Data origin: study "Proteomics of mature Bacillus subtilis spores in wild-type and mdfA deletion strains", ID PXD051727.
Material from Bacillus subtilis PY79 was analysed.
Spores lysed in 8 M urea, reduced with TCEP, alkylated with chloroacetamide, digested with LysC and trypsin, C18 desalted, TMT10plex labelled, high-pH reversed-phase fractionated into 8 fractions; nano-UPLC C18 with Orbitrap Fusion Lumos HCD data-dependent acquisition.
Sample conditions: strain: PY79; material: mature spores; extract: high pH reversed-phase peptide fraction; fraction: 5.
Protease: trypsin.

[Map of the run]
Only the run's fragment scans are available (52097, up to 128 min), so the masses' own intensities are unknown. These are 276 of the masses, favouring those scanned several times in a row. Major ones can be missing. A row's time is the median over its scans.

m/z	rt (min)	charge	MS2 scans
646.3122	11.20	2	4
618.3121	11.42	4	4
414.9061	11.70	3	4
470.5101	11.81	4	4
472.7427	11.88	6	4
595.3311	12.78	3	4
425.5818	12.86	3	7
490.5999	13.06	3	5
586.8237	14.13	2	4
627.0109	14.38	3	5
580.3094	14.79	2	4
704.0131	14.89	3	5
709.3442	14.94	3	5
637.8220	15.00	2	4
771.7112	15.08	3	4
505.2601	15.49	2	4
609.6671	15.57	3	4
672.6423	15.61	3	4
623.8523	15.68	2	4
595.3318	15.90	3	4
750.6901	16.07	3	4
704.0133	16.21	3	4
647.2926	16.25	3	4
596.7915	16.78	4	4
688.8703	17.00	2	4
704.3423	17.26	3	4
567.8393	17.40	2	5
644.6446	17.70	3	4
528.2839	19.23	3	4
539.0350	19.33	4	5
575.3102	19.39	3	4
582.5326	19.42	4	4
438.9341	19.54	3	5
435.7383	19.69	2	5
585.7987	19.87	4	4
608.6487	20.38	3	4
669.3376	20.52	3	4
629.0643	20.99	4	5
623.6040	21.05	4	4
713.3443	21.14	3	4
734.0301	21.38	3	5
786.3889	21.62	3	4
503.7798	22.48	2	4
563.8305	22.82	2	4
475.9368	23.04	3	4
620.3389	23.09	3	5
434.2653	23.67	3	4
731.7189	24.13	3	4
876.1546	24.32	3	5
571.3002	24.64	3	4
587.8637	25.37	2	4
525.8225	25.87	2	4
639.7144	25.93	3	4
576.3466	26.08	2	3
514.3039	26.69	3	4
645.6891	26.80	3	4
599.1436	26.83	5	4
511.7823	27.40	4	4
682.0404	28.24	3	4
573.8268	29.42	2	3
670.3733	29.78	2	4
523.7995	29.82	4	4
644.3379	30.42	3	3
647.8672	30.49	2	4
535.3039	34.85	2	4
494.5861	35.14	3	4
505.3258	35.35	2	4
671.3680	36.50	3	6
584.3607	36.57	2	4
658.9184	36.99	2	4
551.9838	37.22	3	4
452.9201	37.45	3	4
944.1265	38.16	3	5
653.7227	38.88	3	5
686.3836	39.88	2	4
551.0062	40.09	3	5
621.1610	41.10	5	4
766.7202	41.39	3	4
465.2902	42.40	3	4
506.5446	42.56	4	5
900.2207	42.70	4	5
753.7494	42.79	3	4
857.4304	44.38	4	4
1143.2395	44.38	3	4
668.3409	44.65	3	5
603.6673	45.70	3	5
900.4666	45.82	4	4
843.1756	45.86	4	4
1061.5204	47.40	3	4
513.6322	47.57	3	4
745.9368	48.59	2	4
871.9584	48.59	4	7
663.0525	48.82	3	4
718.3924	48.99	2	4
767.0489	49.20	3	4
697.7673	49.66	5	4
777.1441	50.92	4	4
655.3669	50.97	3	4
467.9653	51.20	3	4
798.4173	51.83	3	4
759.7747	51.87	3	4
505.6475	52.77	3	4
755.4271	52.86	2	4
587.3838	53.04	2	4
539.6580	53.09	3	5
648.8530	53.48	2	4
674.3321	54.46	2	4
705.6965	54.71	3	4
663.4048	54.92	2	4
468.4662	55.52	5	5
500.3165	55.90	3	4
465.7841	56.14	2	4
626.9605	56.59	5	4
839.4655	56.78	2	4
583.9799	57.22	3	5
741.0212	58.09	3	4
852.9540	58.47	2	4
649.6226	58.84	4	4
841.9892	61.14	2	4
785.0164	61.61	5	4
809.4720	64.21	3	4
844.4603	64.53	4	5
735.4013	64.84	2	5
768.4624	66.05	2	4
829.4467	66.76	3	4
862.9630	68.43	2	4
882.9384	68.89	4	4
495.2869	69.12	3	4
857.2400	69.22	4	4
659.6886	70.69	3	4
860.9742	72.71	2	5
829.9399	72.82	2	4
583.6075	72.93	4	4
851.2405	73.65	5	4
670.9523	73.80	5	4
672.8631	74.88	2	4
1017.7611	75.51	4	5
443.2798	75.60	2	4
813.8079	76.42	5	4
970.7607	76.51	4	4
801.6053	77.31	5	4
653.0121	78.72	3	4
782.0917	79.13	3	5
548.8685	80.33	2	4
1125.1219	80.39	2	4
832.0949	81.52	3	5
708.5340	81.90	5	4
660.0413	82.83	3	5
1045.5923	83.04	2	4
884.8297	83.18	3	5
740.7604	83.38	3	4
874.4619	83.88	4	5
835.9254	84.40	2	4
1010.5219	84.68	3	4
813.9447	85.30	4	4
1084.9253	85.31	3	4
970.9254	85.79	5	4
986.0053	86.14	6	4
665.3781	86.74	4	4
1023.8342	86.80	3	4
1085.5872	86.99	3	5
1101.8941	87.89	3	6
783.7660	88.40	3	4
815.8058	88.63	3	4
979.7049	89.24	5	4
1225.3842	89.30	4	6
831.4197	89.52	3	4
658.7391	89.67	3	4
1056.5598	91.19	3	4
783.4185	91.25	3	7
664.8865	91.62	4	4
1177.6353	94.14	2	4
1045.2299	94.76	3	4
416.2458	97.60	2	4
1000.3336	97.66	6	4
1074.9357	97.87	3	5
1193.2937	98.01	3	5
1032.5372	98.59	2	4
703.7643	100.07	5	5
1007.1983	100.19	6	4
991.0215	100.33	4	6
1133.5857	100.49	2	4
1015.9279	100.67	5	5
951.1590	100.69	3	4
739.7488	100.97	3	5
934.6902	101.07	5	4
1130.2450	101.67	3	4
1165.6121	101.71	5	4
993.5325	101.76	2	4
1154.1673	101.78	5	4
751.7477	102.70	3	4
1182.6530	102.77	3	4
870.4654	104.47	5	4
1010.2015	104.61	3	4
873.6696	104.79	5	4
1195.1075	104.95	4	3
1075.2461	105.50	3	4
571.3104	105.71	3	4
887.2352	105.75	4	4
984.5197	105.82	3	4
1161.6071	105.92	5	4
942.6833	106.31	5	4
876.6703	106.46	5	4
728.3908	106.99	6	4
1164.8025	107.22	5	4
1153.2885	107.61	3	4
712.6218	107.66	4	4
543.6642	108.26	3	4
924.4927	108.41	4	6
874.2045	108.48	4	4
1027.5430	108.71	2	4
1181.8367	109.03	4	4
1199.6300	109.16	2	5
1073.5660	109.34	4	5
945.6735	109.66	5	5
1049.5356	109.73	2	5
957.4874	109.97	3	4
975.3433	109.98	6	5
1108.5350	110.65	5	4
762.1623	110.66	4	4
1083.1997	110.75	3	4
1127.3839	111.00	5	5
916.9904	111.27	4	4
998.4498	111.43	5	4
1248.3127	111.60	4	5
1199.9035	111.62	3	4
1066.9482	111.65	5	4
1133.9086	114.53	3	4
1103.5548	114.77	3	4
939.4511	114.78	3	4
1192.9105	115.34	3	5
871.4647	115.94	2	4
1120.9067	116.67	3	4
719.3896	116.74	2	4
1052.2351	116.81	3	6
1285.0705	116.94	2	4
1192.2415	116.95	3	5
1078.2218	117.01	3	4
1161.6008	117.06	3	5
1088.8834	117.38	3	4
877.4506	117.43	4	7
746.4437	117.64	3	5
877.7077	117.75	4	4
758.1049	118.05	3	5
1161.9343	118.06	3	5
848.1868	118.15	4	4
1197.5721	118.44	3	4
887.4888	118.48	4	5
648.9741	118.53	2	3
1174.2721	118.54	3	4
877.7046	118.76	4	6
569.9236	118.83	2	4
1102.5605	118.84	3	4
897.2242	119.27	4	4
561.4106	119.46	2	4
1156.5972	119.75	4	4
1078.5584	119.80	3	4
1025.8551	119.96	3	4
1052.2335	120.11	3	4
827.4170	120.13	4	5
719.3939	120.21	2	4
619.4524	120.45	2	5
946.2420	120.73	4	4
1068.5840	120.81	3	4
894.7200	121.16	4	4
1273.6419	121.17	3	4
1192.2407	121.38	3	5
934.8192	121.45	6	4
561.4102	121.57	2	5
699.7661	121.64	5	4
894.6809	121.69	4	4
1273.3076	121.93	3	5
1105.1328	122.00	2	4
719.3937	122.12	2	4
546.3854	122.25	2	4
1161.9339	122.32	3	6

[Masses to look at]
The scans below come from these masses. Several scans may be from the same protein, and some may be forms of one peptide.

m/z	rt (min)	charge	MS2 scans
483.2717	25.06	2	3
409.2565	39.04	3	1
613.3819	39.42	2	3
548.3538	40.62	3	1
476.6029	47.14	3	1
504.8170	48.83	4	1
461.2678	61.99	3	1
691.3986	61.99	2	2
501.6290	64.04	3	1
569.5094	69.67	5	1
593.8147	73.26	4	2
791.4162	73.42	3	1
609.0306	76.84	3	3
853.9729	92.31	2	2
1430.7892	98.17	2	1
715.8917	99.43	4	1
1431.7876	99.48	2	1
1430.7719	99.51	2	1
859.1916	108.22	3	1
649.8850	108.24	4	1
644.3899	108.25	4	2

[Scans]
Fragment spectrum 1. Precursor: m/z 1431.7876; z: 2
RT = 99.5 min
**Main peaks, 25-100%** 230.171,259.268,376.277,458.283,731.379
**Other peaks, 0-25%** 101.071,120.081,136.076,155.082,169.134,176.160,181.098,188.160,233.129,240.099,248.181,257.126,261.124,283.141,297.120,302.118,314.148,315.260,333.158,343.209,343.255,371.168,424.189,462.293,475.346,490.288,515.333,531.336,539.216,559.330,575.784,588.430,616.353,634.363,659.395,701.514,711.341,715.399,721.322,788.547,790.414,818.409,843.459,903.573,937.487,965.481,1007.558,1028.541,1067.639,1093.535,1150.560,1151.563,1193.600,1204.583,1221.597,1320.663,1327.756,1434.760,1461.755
Annotation:
  376.277 y1+
  475.346 y2+
  588.430 y3+
  701.514 y4+
  788.547 y5+
  903.573 y6+
  343.255 b1+
  458.283 b2+
  559.330 b3+
  616.353 b4+
  731.379 b5+
  818.409 b6+
  965.481 b7+
  1093.535 b8+
  1150.560 b9+
  1221.597 b10+
  1320.663 b11+
  315.260 a1+
  531.336 a3+
  790.414 a6+
  937.487 a7+
  1193.600 a10+
  233.129 int(PY-CO)
  257.126 int(QGA)
  261.124 int(PY)
  333.158 int(FQG)
  424.189 int(PYY)
  539.216 int(PYYD)
  101.071 Q immonium
  120.081 F immonium
  136.076 Y immonium
  230.171 intact tag
  1151.563 b9+ iso1
Putative peptide: (+229.16)-LDTGN(+0.98)SFQGAVITPYYDSLLVK(+229.16) with an M+2 precursor [0.90]
Protein: Pyruvate carboxylase (pyc, Q9KWU4)

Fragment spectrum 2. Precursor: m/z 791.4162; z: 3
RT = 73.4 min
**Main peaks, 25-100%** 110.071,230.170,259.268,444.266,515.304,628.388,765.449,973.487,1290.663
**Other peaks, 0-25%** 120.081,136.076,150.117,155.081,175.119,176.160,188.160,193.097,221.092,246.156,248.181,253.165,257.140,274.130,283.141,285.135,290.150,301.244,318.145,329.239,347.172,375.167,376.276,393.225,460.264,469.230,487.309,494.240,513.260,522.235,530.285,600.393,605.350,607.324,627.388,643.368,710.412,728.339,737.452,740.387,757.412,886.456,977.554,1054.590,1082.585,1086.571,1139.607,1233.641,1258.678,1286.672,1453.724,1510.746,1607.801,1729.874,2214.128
Annotation:
  175.119 y1+
  246.156 y2+
  393.225 y3+
  530.285 y4+
  643.368 y5+
  757.412 y6+
  886.456 y7+
  973.487 y8+
  1086.571 y9+
  1233.641 y10+
  1290.663 y11+
  1453.724 y12+
  1510.746 y13+
  1607.801 y14+
  329.239 b1+
  444.266 b2+
  515.304 b3+
  628.388 b4+
  765.449 b5+
  460.264 b7++
  1082.585 b8+
  1139.607 b9+
  1286.672 b10+
  1729.874 b14+
  513.260 y4-NH3+
  740.387 y6-NH3+
  301.244 a1+
  487.309 a3+
  600.393 a4+
  737.452 a5+
  1054.590 a8+
  1258.678 a10+
  155.081 int(PG)
  193.097 int(GY-CO)
  221.092 int(GY)
  257.140 int(HF-CO)
  285.135 int(HF)
  318.145 int(PGY)
  375.167 int(PGYG)
  494.240 int(ENIH)
  522.235 int(PGYGF)
  110.071 H immonium
  120.081 F immonium
  136.076 Y immonium
  230.170 intact tag
Putative peptide: (+229.16)-VDAIHPGYGFLSENIHFAR [0.99]
Protein: Pyruvate carboxylase (pyc, Q9KWU4)

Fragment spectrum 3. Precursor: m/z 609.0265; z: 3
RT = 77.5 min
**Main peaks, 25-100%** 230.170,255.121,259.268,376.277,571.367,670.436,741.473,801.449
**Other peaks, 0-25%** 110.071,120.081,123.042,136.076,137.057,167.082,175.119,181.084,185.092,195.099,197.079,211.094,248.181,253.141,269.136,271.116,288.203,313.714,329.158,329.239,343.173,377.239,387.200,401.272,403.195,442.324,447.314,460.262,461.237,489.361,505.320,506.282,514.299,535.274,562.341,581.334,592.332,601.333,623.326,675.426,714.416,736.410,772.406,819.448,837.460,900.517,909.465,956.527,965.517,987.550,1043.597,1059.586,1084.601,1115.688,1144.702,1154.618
Annotation:
  175.119 y1+
  288.203 y2+
  514.299 y4+
  601.333 y5+
  714.416 y6+
  801.449 y7+
  900.517 y8+
  987.550 y9+
  1084.601 y10+
  329.239 b1+
  442.324 b2+
  571.367 b3+
  670.436 b4+
  741.473 b5+
  230.170 intact tag
Putative peptide: (+229.16)-VIEVAPSVSLSPELR [0.99]
Protein: Pyruvate carboxylase (pyc, Q9KWU4)

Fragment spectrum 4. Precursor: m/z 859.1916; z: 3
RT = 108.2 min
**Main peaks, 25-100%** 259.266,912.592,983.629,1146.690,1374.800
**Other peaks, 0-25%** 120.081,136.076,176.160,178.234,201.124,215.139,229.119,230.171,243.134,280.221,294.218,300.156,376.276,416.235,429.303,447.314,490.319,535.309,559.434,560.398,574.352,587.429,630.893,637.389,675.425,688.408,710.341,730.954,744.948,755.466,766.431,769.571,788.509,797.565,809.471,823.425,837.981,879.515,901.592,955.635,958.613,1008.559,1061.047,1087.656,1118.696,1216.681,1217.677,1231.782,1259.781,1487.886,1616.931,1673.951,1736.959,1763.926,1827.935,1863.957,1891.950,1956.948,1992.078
Annotation:
  376.276 y1+
  447.314 y2+
  560.398 y3+
  675.425 y4+
  788.509 y5+
  901.592 y6+
  958.613 y7+
  1087.656 y8+
  587.429 b1+
  294.218 b1++
  797.565 b3+
  912.592 b4+
  983.629 b5+
  1146.690 b6+
  1259.781 b7+
  1374.800 b8+
  1487.886 b9+
  1616.931 b10+
  1673.951 b11+
  429.303 y2-H2O+
  559.434 a1+
  769.571 a3+
  955.635 a5+
  1118.696 a6+
  1231.782 a7+
  201.124 int(ID-CO)
  215.139 int(IE-CO)
  229.119 int(ID)
  243.134 int(IE)
  300.156 int(IDA)
  136.076 Y immonium
  230.171 intact tag
Putative peptide: (+229.16)-K(+229.16)PIDAYLDIEGIIDIAK(+229.16) with an M+1 precursor [0.90]
Protein: Pyruvate carboxylase (pyc, Q9KWU4)

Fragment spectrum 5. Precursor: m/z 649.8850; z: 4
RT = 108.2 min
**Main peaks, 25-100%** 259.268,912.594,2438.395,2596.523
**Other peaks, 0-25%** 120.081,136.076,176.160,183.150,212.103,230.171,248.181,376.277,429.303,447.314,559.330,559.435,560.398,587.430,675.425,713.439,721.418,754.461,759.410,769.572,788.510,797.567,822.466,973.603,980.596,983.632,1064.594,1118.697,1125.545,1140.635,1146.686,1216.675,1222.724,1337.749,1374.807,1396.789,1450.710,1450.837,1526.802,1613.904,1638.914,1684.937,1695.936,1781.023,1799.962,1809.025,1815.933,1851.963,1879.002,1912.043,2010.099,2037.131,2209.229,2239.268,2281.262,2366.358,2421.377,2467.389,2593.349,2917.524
Annotation:
  376.277 y1+
  447.314 y2+
  560.398 y3+
  675.425 y4+
  788.510 y5+
  1222.724 y9+
  1337.749 y10+
  1450.837 y11+
  1613.904 y12+
  1684.937 y13+
  1799.962 y14+
  2010.099 y16+
  587.430 b1+
  797.567 b3+
  912.594 b4+
  983.632 b5+
  1146.686 b6+
  1374.807 b8+
  1638.914 b10+
  1695.936 b11+
  1809.025 b12+
  2037.131 b14+
  429.303 y2-H2O+
  559.435 a1+
  769.572 a3+
  1118.697 a6+
  1781.023 a12+
  2596.523 p+
  136.076 Y immonium
  230.171 intact tag
Putative peptide: (+229.16)-K(+229.16)PIDAYLDIEGIIDIAK(+229.16), carrying a sodium ion in place of a proton (+21.982 Da) at an undetermined site [0.90]
Protein: Pyruvate carboxylase (pyc, Q9KWU4)

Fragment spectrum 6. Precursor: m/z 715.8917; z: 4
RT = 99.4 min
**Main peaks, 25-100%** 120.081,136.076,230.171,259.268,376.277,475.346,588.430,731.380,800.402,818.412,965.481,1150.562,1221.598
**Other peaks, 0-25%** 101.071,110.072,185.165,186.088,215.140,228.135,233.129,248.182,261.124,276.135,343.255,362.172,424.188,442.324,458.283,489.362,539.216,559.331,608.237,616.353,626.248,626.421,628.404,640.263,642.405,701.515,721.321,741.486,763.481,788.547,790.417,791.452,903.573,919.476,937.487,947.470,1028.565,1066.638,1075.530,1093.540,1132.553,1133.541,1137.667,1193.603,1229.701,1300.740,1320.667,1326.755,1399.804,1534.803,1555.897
Annotation:
  376.277 y1+
  475.346 y2+
  588.430 y3+
  701.515 y4+
  788.547 y5+
  903.573 y6+
  1066.638 y7+
  1229.701 y8+
  1326.755 y9+
  343.255 b1+
  458.283 b2+
  559.331 b3+
  616.353 b4+
  731.380 b5+
  818.412 b6+
  965.481 b7+
  1093.540 b8+
  1150.562 b9+
  1221.598 b10+
  1320.667 b11+
  1534.803 b13+
  800.402 b6-H2O+
  947.470 b7-H2O+
  1075.530 b8-H2O+
  1132.553 b9-H2O+
  1133.541 b9-NH3+
  790.417 a6+
  937.487 a7+
  1193.603 a10+
  186.088 int(QG)
  215.140 int(IT)
  228.135 int(GAV)
  233.129 int(PY-CO)
  261.124 int(PY)
  276.135 int(FQ)
  362.172 int(TPY)
  424.188 int(PYY)
  539.216 int(PYYD)
  626.248 int(PYYDS)
  101.071 Q immonium
  120.081 F immonium
  136.076 Y immonium
  230.171 intact tag
Putative peptide: (+229.16)-LDTGN(+0.98)SFQGAVITPYYDSLLVK(+229.16) [0.99]
Protein: Pyruvate carboxylase (pyc, Q9KWU4)

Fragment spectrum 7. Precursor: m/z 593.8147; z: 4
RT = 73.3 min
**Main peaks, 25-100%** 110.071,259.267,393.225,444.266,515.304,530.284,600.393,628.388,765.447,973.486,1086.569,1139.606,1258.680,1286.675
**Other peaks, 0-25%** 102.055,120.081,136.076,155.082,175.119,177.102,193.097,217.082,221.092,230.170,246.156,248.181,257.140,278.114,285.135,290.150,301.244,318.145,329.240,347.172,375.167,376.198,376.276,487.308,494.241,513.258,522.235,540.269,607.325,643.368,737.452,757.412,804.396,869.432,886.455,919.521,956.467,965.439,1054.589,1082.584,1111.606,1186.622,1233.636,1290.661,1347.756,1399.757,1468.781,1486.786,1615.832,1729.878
Same neutral mass as scan 2, at another charge and at about the same time. The peaks in common include that scan's y4+, y5+, y6+, y7+, y8+, y9+, y10+ and y11+.
Annotation:
  175.119 y1+
  246.156 y2+
  393.225 y3+
  530.284 y4+
  643.368 y5+
  757.412 y6+
  886.455 y7+
  973.486 y8+
  1086.569 y9+
  1233.636 y10+
  1290.661 y11+
  804.396 y14++
  329.240 b1+
  444.266 b2+
  515.304 b3+
  628.388 b4+
  765.447 b5+
  919.521 b7+
  1082.584 b8+
  1139.606 b9+
  1286.675 b10+
  1399.757 b11+
  1486.786 b12+
  1615.832 b13+
  1729.878 b14+
  376.198 y3-NH3+
  513.258 y4-NH3+
  869.432 y7-NH3+
  956.467 y8-NH3+
  1468.781 b12-H2O+
  301.244 a1+
  487.308 a3+
  600.393 a4+
  737.452 a5+
  1054.589 a8+
  1111.606 a9+
  1258.680 a10+
  1186.622 p++
  155.082 int(PG)
  193.097 int(GY-CO)
  217.082 int(SE)
  221.092 int(GY)
  257.140 int(HF-CO)
  278.114 int(GYG)
  285.135 int(HF)
  318.145 int(PGY)
  375.167 int(PGYG)
  522.235 int(PGYGF)
  102.055 E immonium
  110.071 H immonium
  120.081 F immonium
  136.076 Y immonium
  230.170 intact tag
Putative peptide: (+229.16)-VDAIHPGYGFLSENIHFAR [0.99]
Protein: Pyruvate carboxylase (pyc, Q9KWU4)

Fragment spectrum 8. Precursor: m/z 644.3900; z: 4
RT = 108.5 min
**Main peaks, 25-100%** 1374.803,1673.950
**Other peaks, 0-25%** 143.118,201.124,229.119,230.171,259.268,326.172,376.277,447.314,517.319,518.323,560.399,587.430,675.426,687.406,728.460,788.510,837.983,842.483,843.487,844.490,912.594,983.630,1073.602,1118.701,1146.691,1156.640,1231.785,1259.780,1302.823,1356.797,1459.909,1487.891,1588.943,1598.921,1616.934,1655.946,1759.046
Compared with scan 5, this peptide measures about 21.98 Da lighter. Recurring here: that scan's b5+, b6+, b8+, y1+, y2+, y3+, y4+ and y5+. Moved by the same mass: that scan's b10+ to 1616.934, b11+ to 1673.950.
Annotation:
  376.277 y1+
  447.314 y2+
  560.399 y3+
  675.426 y4+
  788.510 y5+
  587.430 b1+
  912.594 b4+
  983.630 b5+
  1146.691 b6+
  1259.780 b7+
  1374.803 b8+
  1487.891 b9+
  1616.934 b10+
  1673.950 b11+
  1356.797 b8-H2O+
  1598.921 b10-H2O+
  1655.946 b11-H2O+
  1118.701 a6+
  1231.785 a7+
  1588.943 a10+
  201.124 int(ID-CO)
  229.119 int(ID)
  326.172 int(PID)
  230.171 intact tag
Putative peptide: (+229.16)-K(+229.16)PIDAYLDIEGIIDIAK(+229.16) [0.99]
Protein: Pyruvate carboxylase (pyc, Q9KWU4)

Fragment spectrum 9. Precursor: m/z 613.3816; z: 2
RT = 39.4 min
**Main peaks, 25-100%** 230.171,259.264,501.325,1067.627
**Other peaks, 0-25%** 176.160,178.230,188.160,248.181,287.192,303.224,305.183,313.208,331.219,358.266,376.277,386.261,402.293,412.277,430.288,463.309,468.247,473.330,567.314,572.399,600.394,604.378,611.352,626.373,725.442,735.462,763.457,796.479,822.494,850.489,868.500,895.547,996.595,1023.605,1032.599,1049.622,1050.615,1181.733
Annotation:
  376.277 y1+
  463.309 y2+
  626.373 y3+
  725.442 y4+
  796.479 y5+
  895.547 y6+
  331.219 b1+
  430.288 b2+
  501.325 b3+
  600.394 b4+
  763.457 b5+
  850.489 b6+
  358.266 y1-H2O+
  412.277 b2-H2O+
  303.224 a1+
  402.293 a2+
  473.330 a3+
  572.399 a4+
  735.462 a5+
  822.494 a6+
  604.378 p-H2O++
  230.171 intact tag
Putative peptide: (+229.16)-TVAVYSK(+229.16) [0.99]
Protein: Pyruvate carboxylase (pyc, Q9KWU4)

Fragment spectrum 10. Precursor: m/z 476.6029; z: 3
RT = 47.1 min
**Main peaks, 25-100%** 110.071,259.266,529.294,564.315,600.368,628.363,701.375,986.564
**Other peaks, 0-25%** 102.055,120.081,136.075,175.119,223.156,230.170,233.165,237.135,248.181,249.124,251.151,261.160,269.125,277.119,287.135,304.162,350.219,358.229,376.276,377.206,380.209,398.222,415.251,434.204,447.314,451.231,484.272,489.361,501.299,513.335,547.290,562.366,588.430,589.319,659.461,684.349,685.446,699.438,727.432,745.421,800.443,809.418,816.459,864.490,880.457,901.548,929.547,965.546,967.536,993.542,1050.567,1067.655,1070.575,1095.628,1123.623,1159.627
Annotation:
  175.119 y1+
  304.162 y2+
  451.231 y3+
  564.315 y4+
  701.375 y5+
  800.443 y6+
  1070.575 y9+
  358.229 b1+
  415.251 b2+
  529.294 b3+
  628.363 b4+
  727.432 b5+
  864.490 b6+
  287.135 y2-NH3+
  434.204 y3-NH3+
  547.290 y4-NH3+
  684.349 y5-NH3+
  398.222 b2-NH3+
  501.299 a3+
  600.368 a4+
  699.438 a5+
  223.156 int(HL-CO)
  233.165 int(LF-CO)
  237.135 int(VH)
  249.124 int(FE-CO)
  251.151 int(HL)
  261.160 int(LF)
  277.119 int(FE)
  350.219 int(VHL)
  102.055 E immonium
  110.071 H immonium
  120.081 F immonium
  230.170 intact tag
Putative peptide: (+229.16)-QGNVVHLFER [0.99]
Protein: Pyruvate carboxylase (pyc, Q9KWU4)

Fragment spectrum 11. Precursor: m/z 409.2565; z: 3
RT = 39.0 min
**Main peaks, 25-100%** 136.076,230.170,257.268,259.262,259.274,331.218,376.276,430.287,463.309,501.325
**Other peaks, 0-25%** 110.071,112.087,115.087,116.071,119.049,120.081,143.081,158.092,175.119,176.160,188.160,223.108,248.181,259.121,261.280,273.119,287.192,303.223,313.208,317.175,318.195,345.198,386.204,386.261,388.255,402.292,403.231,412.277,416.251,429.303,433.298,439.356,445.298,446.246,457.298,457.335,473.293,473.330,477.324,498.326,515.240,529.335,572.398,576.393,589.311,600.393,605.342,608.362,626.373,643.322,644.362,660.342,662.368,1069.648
The same neutral mass as scan 9, in a different charge state and at about the same time. Shared peaks include scan 9's b1+, b2+, b3+, b4+, y1+, y2+ and y3+.
Annotation:
  376.276 y1+
  463.309 y2+
  626.373 y3+
  331.218 b1+
  430.287 b2+
  501.325 b3+
  600.393 b4+
  445.298 y2-H2O+
  608.362 y3-H2O+
  412.277 b2-H2O+
  303.223 a1+
  402.292 a2+
  473.330 a3+
  572.398 a4+
  136.076 Y immonium
  230.170 intact tag
Putative peptide: (+229.16)-TVAVYSK(+229.16) [0.99]
Protein: Pyruvate carboxylase (pyc, Q9KWU4)

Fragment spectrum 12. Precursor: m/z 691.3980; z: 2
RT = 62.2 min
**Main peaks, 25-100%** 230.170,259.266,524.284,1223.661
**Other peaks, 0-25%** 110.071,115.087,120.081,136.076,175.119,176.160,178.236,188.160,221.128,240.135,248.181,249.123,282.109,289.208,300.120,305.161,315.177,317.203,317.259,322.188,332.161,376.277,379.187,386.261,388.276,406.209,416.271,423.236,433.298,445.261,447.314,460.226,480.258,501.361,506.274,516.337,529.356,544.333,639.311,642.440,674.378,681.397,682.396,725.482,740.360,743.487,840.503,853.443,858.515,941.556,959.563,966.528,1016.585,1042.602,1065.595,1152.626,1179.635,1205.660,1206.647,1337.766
Annotation:
  175.119 y1+
  322.188 y2+
  423.236 y3+
  524.284 y4+
  639.311 y5+
  740.360 y6+
  853.443 y7+
  966.528 y8+
  1065.595 y9+
  317.203 b1+
  416.271 b2+
  529.356 b3+
  642.440 b4+
  743.487 b5+
  858.515 b6+
  959.563 b7+
  305.161 y2-NH3+
  406.209 y3-NH3+
  506.274 y4-H2O+
  725.482 b5-H2O+
  840.503 b6-H2O+
  941.556 b7-H2O+
  1042.602 b8-H2O+
  289.208 a1+
  388.276 a2+
  501.361 a3+
  682.396 p-H2O++
  120.081 F immonium
  230.170 intact tag
Putative peptide: (+229.16)-SVLLTDTTFR [0.99]
Protein: Pyruvate carboxylase (pyc, Q9KWU4)

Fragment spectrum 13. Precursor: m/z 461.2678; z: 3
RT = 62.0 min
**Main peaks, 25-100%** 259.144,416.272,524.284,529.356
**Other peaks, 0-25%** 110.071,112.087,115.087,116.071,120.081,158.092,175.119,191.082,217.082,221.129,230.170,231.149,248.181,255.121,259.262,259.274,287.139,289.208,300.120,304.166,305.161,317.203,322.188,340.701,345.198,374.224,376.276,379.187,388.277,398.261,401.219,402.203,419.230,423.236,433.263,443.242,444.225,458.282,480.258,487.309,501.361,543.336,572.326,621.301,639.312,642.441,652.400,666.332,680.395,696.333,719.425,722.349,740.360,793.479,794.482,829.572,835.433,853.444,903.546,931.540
The same neutral mass as scan 12, in a different charge state and at about the same time. Shared peaks include that scan's b4+, y1+, y2+, y3+, y4+, y5+, y6+ and y7+.
Annotation:
  175.119 y1+
  322.188 y2+
  423.236 y3+
  524.284 y4+
  639.312 y5+
  740.360 y6+
  853.444 y7+
  317.203 b1+
  416.272 b2+
  529.356 b3+
  642.441 b4+
  158.092 y1-NH3+
  305.161 y2-NH3+
  621.301 y5-H2O+
  722.349 y6-H2O+
  835.433 y7-H2O+
  398.261 b2-H2O+
  289.208 a1+
  388.277 a2+
  501.361 a3+
  217.082 int(TD)
  112.087 R-NH3 immonium
  120.081 F immonium
  230.170 intact tag
Putative peptide: (+229.16)-SVLLTDTTFR [0.99]
Protein: Pyruvate carboxylase (pyc, Q9KWU4)

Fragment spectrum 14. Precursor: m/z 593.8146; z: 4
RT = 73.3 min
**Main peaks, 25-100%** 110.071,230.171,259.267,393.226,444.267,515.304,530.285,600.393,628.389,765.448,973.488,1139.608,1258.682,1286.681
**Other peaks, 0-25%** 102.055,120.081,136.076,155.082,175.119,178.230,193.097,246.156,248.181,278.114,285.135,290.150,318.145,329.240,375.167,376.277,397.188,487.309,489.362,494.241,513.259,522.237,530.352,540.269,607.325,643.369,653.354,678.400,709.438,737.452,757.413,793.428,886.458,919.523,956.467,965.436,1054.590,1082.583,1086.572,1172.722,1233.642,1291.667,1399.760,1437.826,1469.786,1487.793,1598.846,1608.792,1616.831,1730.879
Same precursor as scan 7 and at about the same time. Recurring here: that scan's y3+, y4+, y5+, y6+, y7+, y8+, y9+ and y10+.
Annotation:
  175.119 y1+
  246.156 y2+
  393.226 y3+
  530.285 y4+
  643.369 y5+
  757.413 y6+
  886.458 y7+
  973.488 y8+
  1086.572 y9+
  1233.642 y10+
  329.240 b1+
  444.267 b2+
  515.304 b3+
  628.389 b4+
  765.448 b5+
  919.523 b7+
  1082.583 b8+
  1139.608 b9+
  1286.681 b10+
  1399.760 b11+
  513.259 y4-NH3+
  956.467 y8-NH3+
  487.309 a3+
  600.393 a4+
  737.452 a5+
  1054.590 a8+
  1258.682 a10+
  155.082 int(PG)
  278.114 int(GYG)
  285.135 int(HF)
  318.145 int(PGY)
  375.167 int(PGYG)
  494.241 int(ENIH)
  522.237 int(PGYGF)
  102.055 E immonium
  110.071 H immonium
  120.081 F immonium
  136.076 Y immonium
  230.171 intact tag
Putative peptide: (+229.16)-VDAIHPGYGFLSENIHFAR [0.99]
Protein: Pyruvate carboxylase (pyc, Q9KWU4)

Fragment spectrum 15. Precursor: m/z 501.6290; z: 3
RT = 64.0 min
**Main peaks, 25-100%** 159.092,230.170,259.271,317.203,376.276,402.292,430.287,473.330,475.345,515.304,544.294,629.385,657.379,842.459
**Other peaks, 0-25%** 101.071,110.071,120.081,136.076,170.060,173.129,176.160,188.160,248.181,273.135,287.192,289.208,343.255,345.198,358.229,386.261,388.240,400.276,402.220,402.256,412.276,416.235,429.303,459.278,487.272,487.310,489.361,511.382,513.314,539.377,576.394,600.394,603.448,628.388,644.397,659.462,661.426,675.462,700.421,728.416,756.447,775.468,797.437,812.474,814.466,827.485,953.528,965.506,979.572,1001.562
Annotation:
  376.276 y1+
  475.345 y2+
  661.426 y3+
  775.468 y4+
  388.240 y4++
  287.192 b1+
  358.229 b2+
  487.272 b3+
  544.294 b4+
  657.379 b5+
  728.416 b6+
  842.459 b7+
  644.397 y3-NH3+
  459.278 a3+
  629.385 a5+
  700.421 a6+
  814.466 a7+
  159.092 W immonium
  230.170 intact tag
Putative peptide: (+229.16)-GAEGLANWVK(+229.16) [0.99]
Protein: Pyruvate carboxylase (pyc, Q9KWU4)

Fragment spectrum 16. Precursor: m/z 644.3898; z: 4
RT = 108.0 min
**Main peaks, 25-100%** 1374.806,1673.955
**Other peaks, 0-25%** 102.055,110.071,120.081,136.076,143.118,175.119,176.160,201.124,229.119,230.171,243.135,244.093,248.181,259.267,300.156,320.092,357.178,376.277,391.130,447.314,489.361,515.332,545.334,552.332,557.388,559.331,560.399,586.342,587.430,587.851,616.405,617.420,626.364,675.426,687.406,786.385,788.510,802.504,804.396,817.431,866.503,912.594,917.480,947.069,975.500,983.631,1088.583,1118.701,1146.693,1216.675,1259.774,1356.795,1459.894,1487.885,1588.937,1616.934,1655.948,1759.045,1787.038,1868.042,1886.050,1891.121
Same precursor as scan 8. Shared peaks include that scan's b9+, b10+, b11+, y1+, y2+, y3+, y4+ and y5+.
Annotation:
  376.277 y1+
  447.314 y2+
  560.399 y3+
  675.426 y4+
  788.510 y5+
  587.430 b1+
  912.594 b4+
  983.631 b5+
  1146.693 b6+
  1259.774 b7+
  1374.806 b8+
  1487.885 b9+
  1616.934 b10+
  1673.955 b11+
  1787.038 b12+
  1356.795 b8-H2O+
  1655.948 b11-H2O+
  1118.701 a6+
  1459.894 a9+
  1588.937 a10+
  1759.045 a12+
  201.124 int(ID-CO)
  229.119 int(ID)
  243.135 int(IE)
  300.156 int(IDA)
  102.055 E immonium
  136.076 Y immonium
  230.171 intact tag
Putative peptide: (+229.16)-K(+229.16)PIDAYLDIEGIIDIAK(+229.16) [0.99]
Protein: Pyruvate carboxylase (pyc, Q9KWU4)

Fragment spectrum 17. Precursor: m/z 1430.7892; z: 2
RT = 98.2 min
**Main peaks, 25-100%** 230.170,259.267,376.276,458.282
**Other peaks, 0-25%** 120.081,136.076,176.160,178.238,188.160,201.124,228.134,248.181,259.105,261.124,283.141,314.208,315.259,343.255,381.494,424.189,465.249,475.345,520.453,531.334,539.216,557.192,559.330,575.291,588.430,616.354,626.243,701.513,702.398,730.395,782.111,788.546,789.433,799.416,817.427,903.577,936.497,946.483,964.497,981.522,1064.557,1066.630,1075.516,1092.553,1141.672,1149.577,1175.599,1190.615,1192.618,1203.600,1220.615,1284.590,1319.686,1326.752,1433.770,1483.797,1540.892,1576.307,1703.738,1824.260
Annotation:
  376.276 y1+
  475.345 y2+
  588.430 y3+
  701.513 y4+
  788.546 y5+
  903.577 y6+
  1066.630 y7+
  1326.752 y9+
  1540.892 y11+
  343.255 b1+
  458.282 b2+
  559.330 b3+
  616.354 b4+
  730.395 b5+
  817.427 b6+
  964.497 b7+
  1092.553 b8+
  1149.577 b9+
  1220.615 b10+
  1319.686 b11+
  799.416 b6-H2O+
  946.483 b7-H2O+
  315.259 a1+
  531.334 a3+
  702.398 a5+
  789.433 a6+
  936.497 a7+
  1064.557 a8+
  1192.618 a10+
  201.124 int(SL)
  228.134 int(GAV)
  259.105 int(GNS)
  261.124 int(PY)
  314.208 int(VIT)
  424.189 int(PYY)
  539.216 int(PYYD)
  626.243 int(PYYDS)
  120.081 F immonium
  136.076 Y immonium
  230.170 intact tag
Putative peptide: (+229.16)-LDTGNSFQGAVITPYYDSLLVK(+229.16) with an M+1 precursor [0.99]
Protein: Pyruvate carboxylase (pyc, Q9KWU4)

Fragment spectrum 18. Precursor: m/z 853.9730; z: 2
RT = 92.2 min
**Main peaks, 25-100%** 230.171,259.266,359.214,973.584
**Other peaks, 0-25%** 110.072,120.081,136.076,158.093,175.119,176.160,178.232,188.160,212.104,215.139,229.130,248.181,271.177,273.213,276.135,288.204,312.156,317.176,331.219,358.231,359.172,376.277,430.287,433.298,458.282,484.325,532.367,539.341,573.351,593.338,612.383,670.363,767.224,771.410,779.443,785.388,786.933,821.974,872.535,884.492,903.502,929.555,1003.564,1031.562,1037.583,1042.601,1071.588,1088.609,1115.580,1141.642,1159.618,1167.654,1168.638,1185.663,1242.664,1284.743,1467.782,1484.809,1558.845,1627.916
Annotation:
  175.119 y1+
  288.204 y2+
  1037.583 y8+
  359.214 b1+
  458.282 b2+
  670.363 b4+
  771.410 b5+
  884.492 b6+
  1031.562 b7+
  1159.618 b8+
  158.093 y1-NH3+
  271.177 y2-NH3+
  484.325 y4-CH4SO+
  612.383 y5-CH4SO+
  872.535 y7-CH4SO+
  973.584 y8-CH4SO+
  1088.609 y9-CH4SO+
  1185.663 y10-CH4SO+
  1242.664 b9-CH4SO+
  331.219 a1+
  430.287 a2+
  1003.564 a7+
  821.974 p-CH4SO++
  312.156 int(VPN(+0.98))
  120.081 F immonium
  230.171 intact tag
Putative peptide: (+229.16)-EVPN(+0.98)TLFQM(+15.99)LLR [0.98]
Protein: Pyruvate carboxylase (pyc, Q9KWU4)

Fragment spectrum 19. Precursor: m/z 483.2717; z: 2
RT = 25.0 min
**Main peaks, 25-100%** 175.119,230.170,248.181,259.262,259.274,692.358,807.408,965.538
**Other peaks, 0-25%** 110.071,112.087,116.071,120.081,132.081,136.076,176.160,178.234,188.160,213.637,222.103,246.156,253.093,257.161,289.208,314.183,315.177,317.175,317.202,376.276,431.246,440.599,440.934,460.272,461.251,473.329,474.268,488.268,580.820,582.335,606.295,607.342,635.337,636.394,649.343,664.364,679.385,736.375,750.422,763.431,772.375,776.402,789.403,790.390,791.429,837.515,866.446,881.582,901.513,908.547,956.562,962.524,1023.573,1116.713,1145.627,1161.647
Annotation:
  175.119 y1+
  649.343 y7+
  317.202 b1+
  431.246 b3+
  488.268 b4+
  635.337 b5+
  692.358 b6+
  791.429 b7+
  257.161 y2-NH3+
  314.183 y3-NH3+
  461.251 y4-NH3+
  289.208 a1+
  460.272 a4+
  607.342 a5+
  664.364 a6+
  763.431 a7+
  474.268 p-H2O++
  965.538 p+
  112.087 R-NH3 immonium
  120.081 F immonium
  230.170 intact tag
Putative peptide: (+229.16)-SGGGFGVR [0.99]
Protein: Pyruvate carboxylase (pyc, Q9KWU4)

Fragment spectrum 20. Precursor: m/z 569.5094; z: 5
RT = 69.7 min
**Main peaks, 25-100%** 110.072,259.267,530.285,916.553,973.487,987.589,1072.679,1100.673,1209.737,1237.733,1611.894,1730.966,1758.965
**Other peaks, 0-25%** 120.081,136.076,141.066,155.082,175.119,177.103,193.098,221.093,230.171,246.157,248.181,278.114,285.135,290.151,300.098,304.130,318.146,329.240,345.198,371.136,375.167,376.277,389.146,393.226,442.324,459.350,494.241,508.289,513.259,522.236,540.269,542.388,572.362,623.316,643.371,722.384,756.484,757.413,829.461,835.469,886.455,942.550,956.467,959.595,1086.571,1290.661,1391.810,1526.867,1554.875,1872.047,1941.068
Relative to scan 7, this peptide measures about 471.28 Da heavier. Recurring here: scan 7's y3+, y4+, y5+, y6+, y7+, y8+, y9+ and y11+.
Annotation:
  175.119 y1+
  246.157 y2+
  393.226 y3+
  530.285 y4+
  643.371 y5+
  757.413 y6+
  886.455 y7+
  973.487 y8+
  1086.571 y9+
  1290.661 y11+
  513.259 y4-NH3+
  956.467 y8-NH3+
  1941.068 b14-NH3+
  278.114 int(GYG)
  318.146 int(PGY)
  375.167 int(PGYG)
  522.236 int(PGYGF)
  572.362 int(K(+229.16)VD)
  110.072 H immonium
  120.081 F immonium
  136.076 Y immonium
  230.171 intact tag
Putative peptide: (+229.16)-NK(+229.16)VDAIHPGYGFLSENIHFAR [0.90]
Protein: Pyruvate carboxylase (pyc, Q9KWU4)

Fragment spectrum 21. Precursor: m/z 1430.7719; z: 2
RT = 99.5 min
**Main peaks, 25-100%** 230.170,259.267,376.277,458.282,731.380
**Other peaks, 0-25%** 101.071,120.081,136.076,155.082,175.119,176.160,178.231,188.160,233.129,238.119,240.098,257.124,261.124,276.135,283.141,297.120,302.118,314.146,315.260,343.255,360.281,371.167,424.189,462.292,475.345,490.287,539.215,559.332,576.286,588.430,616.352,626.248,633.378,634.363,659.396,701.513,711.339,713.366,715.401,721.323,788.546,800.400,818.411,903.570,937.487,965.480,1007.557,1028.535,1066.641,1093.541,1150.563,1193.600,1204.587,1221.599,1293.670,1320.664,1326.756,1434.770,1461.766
Same neutral mass as scan 6, at another charge and at about the same time. The peaks in common include scan 6's y1+, y2+, y3+, y4+, y5+, y6+, y7+ and y9+.
Annotation:
  376.277 y1+
  475.345 y2+
  588.430 y3+
  701.513 y4+
  788.546 y5+
  903.570 y6+
  1066.641 y7+
  1326.756 y9+
  343.255 b1+
  458.282 b2+
  559.332 b3+
  616.352 b4+
  731.380 b5+
  818.411 b6+
  965.480 b7+
  1093.541 b8+
  1150.563 b9+
  1221.599 b10+
  1320.664 b11+
  713.366 b5-H2O+
  800.400 b6-H2O+
  315.260 a1+
  937.487 a7+
  1193.600 a10+
  233.129 int(PY-CO)
  257.124 int(QGA)
  261.124 int(PY)
  276.135 int(FQ)
  424.189 int(PYY)
  539.215 int(PYYD)
  626.248 int(PYYDS)
  101.071 Q immonium
  120.081 F immonium
  136.076 Y immonium
  230.170 intact tag
Putative peptide: (+229.16)-LDTGN(+0.98)SFQGAVITPYYDSLLVK(+229.16) [0.99]
Protein: Pyruvate carboxylase (pyc, Q9KWU4)

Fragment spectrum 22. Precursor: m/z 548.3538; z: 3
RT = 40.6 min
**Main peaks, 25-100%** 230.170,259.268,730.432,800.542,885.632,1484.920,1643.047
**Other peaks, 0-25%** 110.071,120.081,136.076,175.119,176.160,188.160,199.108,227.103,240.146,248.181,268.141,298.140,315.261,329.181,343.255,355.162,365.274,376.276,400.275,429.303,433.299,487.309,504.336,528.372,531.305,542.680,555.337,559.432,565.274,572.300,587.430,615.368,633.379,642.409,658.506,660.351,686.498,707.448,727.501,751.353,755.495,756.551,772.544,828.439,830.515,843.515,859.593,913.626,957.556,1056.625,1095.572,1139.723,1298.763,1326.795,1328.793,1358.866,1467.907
Annotation:
  376.276 y1+
  504.336 y2+
  633.379 y3+
  730.432 y4+
  843.515 y5+
  957.556 y6+
  1056.625 y7+
  587.430 b1+
  686.498 b2+
  800.542 b3+
  913.626 b4+
  1139.723 b6+
  487.309 y2-NH3+
  615.368 y3-H2O+
  559.432 a1+
  658.506 a2+
  772.544 a3+
  885.632 a4+
  542.680 p-NH3+++
  1643.047 p+
  355.162 int(PEQ)
  230.170 intact tag
Putative peptide: (+229.16)-K(+229.16)VNIPEQK(+229.16) [0.99]
Protein: Pyruvate carboxylase (pyc, Q9KWU4)

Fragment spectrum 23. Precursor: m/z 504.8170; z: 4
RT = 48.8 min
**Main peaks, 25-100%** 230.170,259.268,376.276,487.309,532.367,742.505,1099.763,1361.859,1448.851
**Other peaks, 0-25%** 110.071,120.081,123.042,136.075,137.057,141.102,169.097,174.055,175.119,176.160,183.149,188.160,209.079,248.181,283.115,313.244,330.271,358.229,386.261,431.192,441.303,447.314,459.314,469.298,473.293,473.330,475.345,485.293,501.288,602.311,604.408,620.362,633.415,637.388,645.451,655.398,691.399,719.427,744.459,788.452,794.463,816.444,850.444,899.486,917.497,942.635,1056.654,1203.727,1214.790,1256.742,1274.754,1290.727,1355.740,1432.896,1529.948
Annotation:
  376.276 y1+
  475.345 y2+
  532.367 y3+
  645.451 y4+
  742.505 y5+
  1099.763 y6+
  1214.790 y7+
  1361.859 y8+
  1432.896 y9+
  1529.948 y10+
  487.309 b2+
  655.398 b4+
  917.497 b6+
  1274.754 b7+
  469.298 b2-H2O+
  637.388 b4-H2O+
  899.486 b6-H2O+
  1256.742 b7-H2O+
  459.314 a2+
  141.102 int(PA-CO)
  169.097 int(PA)
  431.192 int(PAFD)
  473.293 int(DK(+229.16))
  620.362 int(FDK(+229.16))
  691.399 int(AFDK(+229.16))
  788.452 int(PAFDK(+229.16))
  120.081 F immonium
  230.170 intact tag
Putative peptide: EK(+229.16)PAFDK(+229.16)PLGVK(+229.16) [0.99]
Protein: Pyruvate carboxylase (pyc, Q9KWU4)

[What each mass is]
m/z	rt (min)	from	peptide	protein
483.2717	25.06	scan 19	(+229.16)-SGGGFGVR	pyc
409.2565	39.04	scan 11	(+229.16)-TVAVYSK(+229.16)	pyc
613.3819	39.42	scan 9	(+229.16)-TVAVYSK(+229.16)	pyc
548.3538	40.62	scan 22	(+229.16)-K(+229.16)VNIPEQK(+229.16)	pyc
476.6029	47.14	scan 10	(+229.16)-QGNVVHLFER	pyc
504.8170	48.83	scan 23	EK(+229.16)PAFDK(+229.16)PLGVK(+229.16)	pyc
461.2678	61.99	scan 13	(+229.16)-SVLLTDTTFR	pyc
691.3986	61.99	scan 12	(+229.16)-SVLLTDTTFR	pyc
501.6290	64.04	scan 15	(+229.16)-GAEGLANWVK(+229.16)	pyc
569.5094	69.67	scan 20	(+229.16)-NK(+229.16)VDAIHPGYGFLSENIHFAR	pyc
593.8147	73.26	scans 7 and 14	(+229.16)-VDAIHPGYGFLSENIHFAR	pyc
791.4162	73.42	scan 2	(+229.16)-VDAIHPGYGFLSENIHFAR	pyc
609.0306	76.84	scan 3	(+229.16)-VIEVAPSVSLSPELR	pyc
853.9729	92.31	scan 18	(+229.16)-EVPN(+0.98)TLFQM(+15.99)LLR	pyc
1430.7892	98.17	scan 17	(+229.16)-LDTGNSFQGAVITPYYDSLLVK(+229.16) with an M+1 precursor	pyc
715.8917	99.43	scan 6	(+229.16)-LDTGN(+0.98)SFQGAVITPYYDSLLVK(+229.16)	pyc
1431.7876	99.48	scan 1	(+229.16)-LDTGN(+0.98)SFQGAVITPYYDSLLVK(+229.16) with an M+2 precursor	pyc
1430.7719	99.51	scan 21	(+229.16)-LDTGN(+0.98)SFQGAVITPYYDSLLVK(+229.16)	pyc
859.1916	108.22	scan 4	(+229.16)-K(+229.16)PIDAYLDIEGIIDIAK(+229.16) with an M+1 precursor	pyc
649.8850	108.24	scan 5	(+229.16)-K(+229.16)PIDAYLDIEGIIDIAK(+229.16) and a sodium ion in place of a proton (+21.982 Da), position not fixed by the fragments	pyc
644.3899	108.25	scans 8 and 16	(+229.16)-K(+229.16)PIDAYLDIEGIIDIAK(+229.16)	pyc

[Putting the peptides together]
- Scans 1, 2, 3, 4, 5, 6, 7, 8, 9, 10, 11, 12, 13, 14, 15, 16, 17, 18, 19, 20, 21, 22 and 23: 13 peptides of Pyruvate carboxylase (pyc, Q9KWU4). These scans cover residues 32-38, 60-76, 78-98, 223-232, 243-257, 329-336, 370-399, 490-501, 520-529, 533-542 and 604-615 of its 1148 residues.